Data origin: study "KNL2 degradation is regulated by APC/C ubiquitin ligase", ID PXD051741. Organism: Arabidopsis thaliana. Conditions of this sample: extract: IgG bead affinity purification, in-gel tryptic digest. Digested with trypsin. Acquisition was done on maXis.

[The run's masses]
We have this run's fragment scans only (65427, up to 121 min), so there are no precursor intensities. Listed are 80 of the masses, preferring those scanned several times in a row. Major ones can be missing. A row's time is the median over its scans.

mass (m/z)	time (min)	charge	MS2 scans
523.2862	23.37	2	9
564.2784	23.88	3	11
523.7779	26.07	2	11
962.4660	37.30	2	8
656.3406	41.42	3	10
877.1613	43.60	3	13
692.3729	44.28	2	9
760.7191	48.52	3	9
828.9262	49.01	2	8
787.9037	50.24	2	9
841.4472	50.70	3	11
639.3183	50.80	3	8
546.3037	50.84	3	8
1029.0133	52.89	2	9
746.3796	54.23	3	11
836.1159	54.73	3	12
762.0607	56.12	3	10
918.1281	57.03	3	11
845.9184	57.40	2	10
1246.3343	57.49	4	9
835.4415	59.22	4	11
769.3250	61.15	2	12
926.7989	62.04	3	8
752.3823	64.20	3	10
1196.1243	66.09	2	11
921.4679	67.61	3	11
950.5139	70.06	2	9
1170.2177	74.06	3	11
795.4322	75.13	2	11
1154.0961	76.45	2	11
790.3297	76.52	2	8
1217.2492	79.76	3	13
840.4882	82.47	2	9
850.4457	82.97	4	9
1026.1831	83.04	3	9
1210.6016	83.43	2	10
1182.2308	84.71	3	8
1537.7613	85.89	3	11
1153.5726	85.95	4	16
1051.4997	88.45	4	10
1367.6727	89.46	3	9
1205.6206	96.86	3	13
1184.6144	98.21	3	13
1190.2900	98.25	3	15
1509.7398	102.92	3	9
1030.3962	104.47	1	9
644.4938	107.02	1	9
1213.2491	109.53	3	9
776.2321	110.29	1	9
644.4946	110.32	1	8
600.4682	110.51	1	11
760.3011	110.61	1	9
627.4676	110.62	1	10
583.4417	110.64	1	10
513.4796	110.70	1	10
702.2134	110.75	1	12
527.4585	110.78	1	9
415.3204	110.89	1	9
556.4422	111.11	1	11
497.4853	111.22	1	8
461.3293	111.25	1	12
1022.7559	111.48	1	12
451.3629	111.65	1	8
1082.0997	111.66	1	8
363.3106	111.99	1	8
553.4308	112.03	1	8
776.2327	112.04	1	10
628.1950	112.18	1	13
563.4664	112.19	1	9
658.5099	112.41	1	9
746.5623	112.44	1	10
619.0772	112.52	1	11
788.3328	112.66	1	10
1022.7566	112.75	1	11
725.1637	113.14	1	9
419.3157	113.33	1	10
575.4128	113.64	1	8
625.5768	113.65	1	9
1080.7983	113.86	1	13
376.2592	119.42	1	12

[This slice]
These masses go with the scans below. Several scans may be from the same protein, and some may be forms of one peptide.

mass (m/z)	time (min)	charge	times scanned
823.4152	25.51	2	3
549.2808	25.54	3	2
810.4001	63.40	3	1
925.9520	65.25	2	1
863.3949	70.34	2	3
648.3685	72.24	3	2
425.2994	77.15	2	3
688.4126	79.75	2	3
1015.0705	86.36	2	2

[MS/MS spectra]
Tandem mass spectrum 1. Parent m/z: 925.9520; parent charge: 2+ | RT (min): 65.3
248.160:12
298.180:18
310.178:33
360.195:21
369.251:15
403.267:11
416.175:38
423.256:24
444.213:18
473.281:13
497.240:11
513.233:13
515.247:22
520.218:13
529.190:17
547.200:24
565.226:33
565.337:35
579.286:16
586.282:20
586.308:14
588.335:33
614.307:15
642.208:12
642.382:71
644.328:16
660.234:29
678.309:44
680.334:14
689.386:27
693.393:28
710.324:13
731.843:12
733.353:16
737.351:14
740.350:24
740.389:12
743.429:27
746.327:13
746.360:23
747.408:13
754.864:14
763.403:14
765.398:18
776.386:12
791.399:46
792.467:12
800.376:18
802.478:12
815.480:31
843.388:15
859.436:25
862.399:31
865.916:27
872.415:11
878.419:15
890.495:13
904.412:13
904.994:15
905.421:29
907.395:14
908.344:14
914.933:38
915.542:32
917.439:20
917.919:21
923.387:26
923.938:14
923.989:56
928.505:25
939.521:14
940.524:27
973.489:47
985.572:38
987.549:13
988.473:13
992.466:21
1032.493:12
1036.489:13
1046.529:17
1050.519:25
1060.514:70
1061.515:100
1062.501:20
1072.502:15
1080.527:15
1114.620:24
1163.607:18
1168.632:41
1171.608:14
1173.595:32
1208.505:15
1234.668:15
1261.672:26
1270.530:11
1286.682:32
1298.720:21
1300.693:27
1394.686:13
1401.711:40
Sequence: FSSQDLISNLC(cam)YIYK
Estimated probability: 0.99
Source protein: Serine/threonine-protein kinase RUNKEL (RUK, F4JY37)
Fragment matches: 310.178 y2, 423.256 y3, 746.360 y5, 859.436 y6, 973.489 y7, 1060.514 y8, 1173.595 y9, 1286.682 y10, 1401.711 y11, 765.398 y12^2, 565.226 b5, 678.309 b6, 791.399 b7, 878.419 b8, 992.466 b9, 800.376 y13-NH3^2, 763.403 a7, 917.439 p-NH3^2, 444.213 int. SQDL

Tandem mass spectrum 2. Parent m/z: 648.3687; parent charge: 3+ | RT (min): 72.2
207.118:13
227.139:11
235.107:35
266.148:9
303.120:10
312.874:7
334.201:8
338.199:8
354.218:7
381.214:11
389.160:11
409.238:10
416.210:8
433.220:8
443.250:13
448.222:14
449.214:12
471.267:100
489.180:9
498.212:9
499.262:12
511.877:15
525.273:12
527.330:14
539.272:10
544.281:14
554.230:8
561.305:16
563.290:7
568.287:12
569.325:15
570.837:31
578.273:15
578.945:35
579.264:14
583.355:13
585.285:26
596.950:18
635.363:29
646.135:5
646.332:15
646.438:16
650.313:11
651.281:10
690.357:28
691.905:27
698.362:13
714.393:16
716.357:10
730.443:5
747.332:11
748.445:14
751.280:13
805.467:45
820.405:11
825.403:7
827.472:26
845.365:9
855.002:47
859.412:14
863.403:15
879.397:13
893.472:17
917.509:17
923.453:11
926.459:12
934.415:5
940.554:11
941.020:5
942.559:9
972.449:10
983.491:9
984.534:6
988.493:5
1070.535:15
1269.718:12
Sequence: SFVNLIESLLIKDPAQR
Estimated probability: 0.99
Source protein: Serine/threonine-protein kinase RUNKEL (RUK, F4JY37)
Fragment matches: 471.267 y4, 714.393 y6, 827.472 y7, 940.554 y8, 527.330 y9^2, 570.837 y10^2, 1269.718 y11, 635.363 y11^2, 691.905 y12^2, 748.445 y13^2, 805.467 y14^2, 855.002 y15^2, 235.107 b2, 448.222 b4, 561.305 b5, 568.287 y5-H2O, 544.281 b5-NH3, 443.250 int. LIES

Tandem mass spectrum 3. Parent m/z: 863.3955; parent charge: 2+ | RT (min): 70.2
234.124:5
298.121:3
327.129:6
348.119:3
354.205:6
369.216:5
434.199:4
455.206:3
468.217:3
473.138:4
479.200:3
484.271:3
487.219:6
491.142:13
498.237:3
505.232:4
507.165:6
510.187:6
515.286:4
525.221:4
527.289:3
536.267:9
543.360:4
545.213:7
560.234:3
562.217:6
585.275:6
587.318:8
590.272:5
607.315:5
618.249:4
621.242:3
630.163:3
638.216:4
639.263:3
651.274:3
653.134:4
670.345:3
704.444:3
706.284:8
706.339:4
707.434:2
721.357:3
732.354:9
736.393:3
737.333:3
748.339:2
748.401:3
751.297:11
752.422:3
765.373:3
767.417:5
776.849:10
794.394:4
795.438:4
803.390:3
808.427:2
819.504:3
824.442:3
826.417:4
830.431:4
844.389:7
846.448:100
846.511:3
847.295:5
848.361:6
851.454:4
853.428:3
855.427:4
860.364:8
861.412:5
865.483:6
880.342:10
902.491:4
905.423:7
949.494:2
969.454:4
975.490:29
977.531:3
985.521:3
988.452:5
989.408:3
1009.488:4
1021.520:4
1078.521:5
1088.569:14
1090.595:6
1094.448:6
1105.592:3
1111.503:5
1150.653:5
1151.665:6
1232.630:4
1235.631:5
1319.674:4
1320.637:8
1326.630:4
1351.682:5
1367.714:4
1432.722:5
Sequence: DMEDFLEPTLSLC(cam)R
Estimated probability: 0.90
Source protein: Serine/threonine-protein kinase RUNKEL (RUK, F4JY37)
Fragment matches: 846.448 y7, 975.490 y8, 1088.569 y9, 1235.631 y10, 491.142 b4, 638.216 b5, 751.297 b6, 880.342 b7, 473.138 b4-H2O, 348.119 a3, 505.232 int. EDFL

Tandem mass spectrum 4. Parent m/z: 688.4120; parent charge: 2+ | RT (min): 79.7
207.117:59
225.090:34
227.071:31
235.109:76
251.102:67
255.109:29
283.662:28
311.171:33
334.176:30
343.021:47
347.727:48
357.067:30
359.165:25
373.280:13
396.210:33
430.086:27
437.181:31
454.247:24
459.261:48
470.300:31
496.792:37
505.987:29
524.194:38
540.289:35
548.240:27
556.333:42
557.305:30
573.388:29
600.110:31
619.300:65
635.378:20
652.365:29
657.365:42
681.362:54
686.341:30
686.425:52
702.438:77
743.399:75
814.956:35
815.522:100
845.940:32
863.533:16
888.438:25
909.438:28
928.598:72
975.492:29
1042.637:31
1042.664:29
Against scan 2, the neutral mass is about 567.27 Da lighter. Recurring here: scan 2's b2. Moved by the same mass: scan 2's y8 to 373.280 (y3 here), y11 to 702.438 (y6 here).
Sequence: SFVNLIESLLIK
Estimated probability: 0.99
Source protein: Serine/threonine-protein kinase RUNKEL (RUK, F4JY37)
Fragment matches: 373.280 y3, 573.388 y5, 702.438 y6, 815.522 y7, 928.598 y8, 1042.637 y9, 235.109 b2, 334.176 b3, 657.365 b6-NH3, 207.117 a2

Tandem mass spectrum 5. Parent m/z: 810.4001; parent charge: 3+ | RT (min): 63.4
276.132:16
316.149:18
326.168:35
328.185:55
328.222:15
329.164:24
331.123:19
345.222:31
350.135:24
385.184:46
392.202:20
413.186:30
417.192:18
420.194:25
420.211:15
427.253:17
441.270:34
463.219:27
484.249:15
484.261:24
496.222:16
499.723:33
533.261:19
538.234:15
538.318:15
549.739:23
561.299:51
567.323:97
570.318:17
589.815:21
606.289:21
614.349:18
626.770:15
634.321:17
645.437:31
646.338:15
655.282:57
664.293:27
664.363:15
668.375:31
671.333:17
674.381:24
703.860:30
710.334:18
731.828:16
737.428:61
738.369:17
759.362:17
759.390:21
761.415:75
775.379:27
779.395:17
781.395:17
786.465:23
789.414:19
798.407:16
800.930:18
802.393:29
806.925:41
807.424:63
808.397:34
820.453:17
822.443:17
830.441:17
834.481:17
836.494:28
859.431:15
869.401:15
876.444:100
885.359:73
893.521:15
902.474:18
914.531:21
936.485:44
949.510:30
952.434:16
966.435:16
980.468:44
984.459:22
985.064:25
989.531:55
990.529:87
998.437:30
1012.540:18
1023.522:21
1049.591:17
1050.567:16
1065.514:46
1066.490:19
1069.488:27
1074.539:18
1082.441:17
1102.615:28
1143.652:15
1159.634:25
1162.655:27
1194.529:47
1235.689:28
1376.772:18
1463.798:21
Sequence: HSTSIEDDLANSGILDSLTN(deam)GLR
Estimated probability: 0.95
Source protein: Serine/threonine-protein kinase RUNKEL (RUK, F4JY37)
Fragment matches: 345.222 y3, 561.299 y5, 674.381 y6, 761.415 y7, 876.444 y8, 989.531 y9, 1102.615 y10, 1159.634 y11, 830.441 y16^2, 413.186 b4, 885.359 b8, 998.437 b9, 499.723 b9^2, 1069.488 b10, 664.293 b13^2, 859.431 y8-NH3, 626.770 b12-H2O^2, 655.282 b13-H2O^2, 869.401 b17-H2O^2, 385.184 a4, 316.149 int. LDS

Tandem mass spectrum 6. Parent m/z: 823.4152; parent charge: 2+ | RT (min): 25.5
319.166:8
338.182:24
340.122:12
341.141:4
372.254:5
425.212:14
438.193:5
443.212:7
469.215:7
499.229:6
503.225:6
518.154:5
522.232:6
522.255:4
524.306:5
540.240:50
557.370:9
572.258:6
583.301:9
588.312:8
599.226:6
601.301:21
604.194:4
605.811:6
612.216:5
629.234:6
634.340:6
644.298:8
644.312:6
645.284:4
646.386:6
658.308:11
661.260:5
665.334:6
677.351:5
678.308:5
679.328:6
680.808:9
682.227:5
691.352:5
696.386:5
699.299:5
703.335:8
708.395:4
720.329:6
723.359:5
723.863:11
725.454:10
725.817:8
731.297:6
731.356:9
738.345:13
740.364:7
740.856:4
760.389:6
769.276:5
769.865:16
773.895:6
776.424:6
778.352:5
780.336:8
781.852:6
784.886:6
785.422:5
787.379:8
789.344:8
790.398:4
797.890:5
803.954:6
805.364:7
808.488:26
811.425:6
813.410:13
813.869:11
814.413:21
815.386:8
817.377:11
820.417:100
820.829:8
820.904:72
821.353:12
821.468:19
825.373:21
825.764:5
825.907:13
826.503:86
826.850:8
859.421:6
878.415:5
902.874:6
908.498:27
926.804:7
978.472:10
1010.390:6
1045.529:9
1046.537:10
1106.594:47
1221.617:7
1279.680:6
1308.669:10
Sequence: SIHSDPTPPLPGNASR
Estimated probability: 0.90
Source protein: Serine/threonine-protein kinase RUNKEL (RUK, F4JY37)
Fragment matches: 601.301 y6, 908.498 y9, 1106.594 y11, 1221.617 y12, 1308.669 y13, 723.359 y14^2, 338.182 b3, 425.212 b4, 540.240 b5, 738.345 b7, 1045.529 b10, 583.301 y6-H2O, 696.386 y7-H2O, 522.232 b5-H2O, 720.329 b7-H2O, 817.377 b8-H2O, 814.413 p-H2O^2, 340.122 int. HSD, 1046.537 b10+i

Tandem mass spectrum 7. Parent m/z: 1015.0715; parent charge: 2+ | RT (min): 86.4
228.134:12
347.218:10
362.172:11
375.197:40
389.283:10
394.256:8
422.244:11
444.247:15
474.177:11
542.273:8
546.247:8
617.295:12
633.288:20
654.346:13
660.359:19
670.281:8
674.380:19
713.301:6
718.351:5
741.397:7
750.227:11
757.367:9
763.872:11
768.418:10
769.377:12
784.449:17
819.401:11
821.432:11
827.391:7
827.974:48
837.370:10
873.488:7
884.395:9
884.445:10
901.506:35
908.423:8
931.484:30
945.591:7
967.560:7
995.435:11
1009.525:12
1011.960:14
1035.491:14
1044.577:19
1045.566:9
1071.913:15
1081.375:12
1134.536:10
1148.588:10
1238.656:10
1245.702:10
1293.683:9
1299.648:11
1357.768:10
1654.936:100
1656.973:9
Sequence: NLFPSLLSIIEQGTEVLR
Estimated probability: 0.90
Source protein: Serine/threonine-protein kinase RUNKEL (RUK, F4JY37)
Fragment matches: 674.380 y6, 931.484 y8, 1044.577 y9, 1357.768 y12, 1654.936 y15, 827.974 y15^2, 901.506 y16^2, 228.134 b2, 967.560 b9-H2O

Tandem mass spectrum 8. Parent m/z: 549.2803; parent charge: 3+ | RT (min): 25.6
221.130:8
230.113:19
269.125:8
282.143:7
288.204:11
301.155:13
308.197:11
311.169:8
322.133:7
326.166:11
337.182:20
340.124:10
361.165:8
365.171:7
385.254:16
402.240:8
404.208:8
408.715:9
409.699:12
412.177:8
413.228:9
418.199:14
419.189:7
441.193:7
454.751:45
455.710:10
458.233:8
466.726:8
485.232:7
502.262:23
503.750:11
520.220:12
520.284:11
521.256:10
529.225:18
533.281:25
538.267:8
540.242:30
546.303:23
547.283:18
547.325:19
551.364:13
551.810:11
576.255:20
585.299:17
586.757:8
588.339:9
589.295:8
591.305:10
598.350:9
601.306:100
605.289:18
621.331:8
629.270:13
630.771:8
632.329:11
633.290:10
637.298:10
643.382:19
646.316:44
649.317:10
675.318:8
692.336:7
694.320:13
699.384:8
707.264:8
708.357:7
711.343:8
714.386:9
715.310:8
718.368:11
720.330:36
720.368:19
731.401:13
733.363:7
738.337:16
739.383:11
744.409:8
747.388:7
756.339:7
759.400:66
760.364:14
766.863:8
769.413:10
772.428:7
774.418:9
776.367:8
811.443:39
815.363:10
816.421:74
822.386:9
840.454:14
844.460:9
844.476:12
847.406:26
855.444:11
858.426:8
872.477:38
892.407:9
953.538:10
The same neutral mass as scan 6, in a different charge state and at about the same time. The peaks in common include scan 6's b5, b7 and y6.
Sequence: SIHSDPTPPLPGNASR
Estimated probability: 0.90
Source protein: Serine/threonine-protein kinase RUNKEL (RUK, F4JY37)
Fragment matches: 601.306 y6, 301.155 y6^2, 714.386 y7, 811.443 y8, 454.751 y9^2, 540.242 b5, 637.298 b6, 738.337 b7, 418.199 b8^2, 466.726 b9^2, 646.316 y13-NH3^2, 720.330 b7-H2O, 591.305 b12-H2O^2, 269.125 int. PGN, 308.197 int. PPL, 340.124 int. HSD

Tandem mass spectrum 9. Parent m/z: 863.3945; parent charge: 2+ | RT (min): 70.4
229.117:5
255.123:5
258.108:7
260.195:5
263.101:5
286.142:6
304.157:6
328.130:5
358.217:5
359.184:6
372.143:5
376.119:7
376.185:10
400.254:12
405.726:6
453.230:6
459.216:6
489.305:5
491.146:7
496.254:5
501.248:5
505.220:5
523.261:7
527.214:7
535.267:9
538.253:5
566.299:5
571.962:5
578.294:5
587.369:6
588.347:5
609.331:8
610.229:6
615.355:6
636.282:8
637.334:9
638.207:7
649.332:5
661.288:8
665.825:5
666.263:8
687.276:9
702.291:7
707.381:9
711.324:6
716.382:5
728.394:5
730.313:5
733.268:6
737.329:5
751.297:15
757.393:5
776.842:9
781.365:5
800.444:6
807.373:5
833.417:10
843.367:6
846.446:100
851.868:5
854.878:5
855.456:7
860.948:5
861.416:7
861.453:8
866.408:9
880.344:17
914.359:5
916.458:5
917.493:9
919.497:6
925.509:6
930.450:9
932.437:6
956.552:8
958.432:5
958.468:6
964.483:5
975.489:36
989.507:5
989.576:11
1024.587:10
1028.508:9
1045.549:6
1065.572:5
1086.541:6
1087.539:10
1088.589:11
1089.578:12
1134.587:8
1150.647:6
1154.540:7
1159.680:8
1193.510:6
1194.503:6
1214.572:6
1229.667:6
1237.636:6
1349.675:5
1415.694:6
The same precursor as scan 3 and at about the same time. The peaks in common include scan 3's b4, b5, b6, b7, y7, y8 and y9.
Sequence: DMEDFLEPTLSLC(cam)R
Estimated probability: 0.90
Source protein: Serine/threonine-protein kinase RUNKEL (RUK, F4JY37)
Fragment matches: 535.267 y4, 846.446 y7, 975.489 y8, 1088.589 y9, 376.119 b3, 491.146 b4, 638.207 b5, 751.297 b6, 880.344 b7, 958.468 y8-NH3, 609.331 y10-H2O^2, 854.878 p-NH3^2, 376.185 int. DFL

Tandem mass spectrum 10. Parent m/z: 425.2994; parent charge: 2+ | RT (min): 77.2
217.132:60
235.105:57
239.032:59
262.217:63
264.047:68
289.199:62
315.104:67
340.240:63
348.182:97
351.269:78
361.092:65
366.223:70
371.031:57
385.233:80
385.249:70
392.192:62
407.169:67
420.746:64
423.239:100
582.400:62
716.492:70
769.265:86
Sequence: unassigned

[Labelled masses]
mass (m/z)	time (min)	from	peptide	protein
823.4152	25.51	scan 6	SIHSDPTPPLPGNASR	RUK
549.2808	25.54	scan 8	SIHSDPTPPLPGNASR	RUK
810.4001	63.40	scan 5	HSTSIEDDLANSGILDSLTN(deam)GLR	RUK
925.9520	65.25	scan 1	FSSQDLISNLC(cam)YIYK	RUK
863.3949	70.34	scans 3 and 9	DMEDFLEPTLSLC(cam)R	RUK
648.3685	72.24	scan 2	SFVNLIESLLIKDPAQR	RUK
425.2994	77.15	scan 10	unlabelled	-
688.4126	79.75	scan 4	SFVNLIESLLIK	RUK
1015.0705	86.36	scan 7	NLFPSLLSIIEQGTEVLR	RUK

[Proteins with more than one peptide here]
- Scans 1, 2, 3, 4, 5, 6, 7, 8 and 9: 7 peptides of Serine/threonine-protein kinase RUNKEL (RUK, F4JY37). These scans cover residues 209-241, 630-652, 742-756, 839-856 and 1175-1188 of its 1366 residues.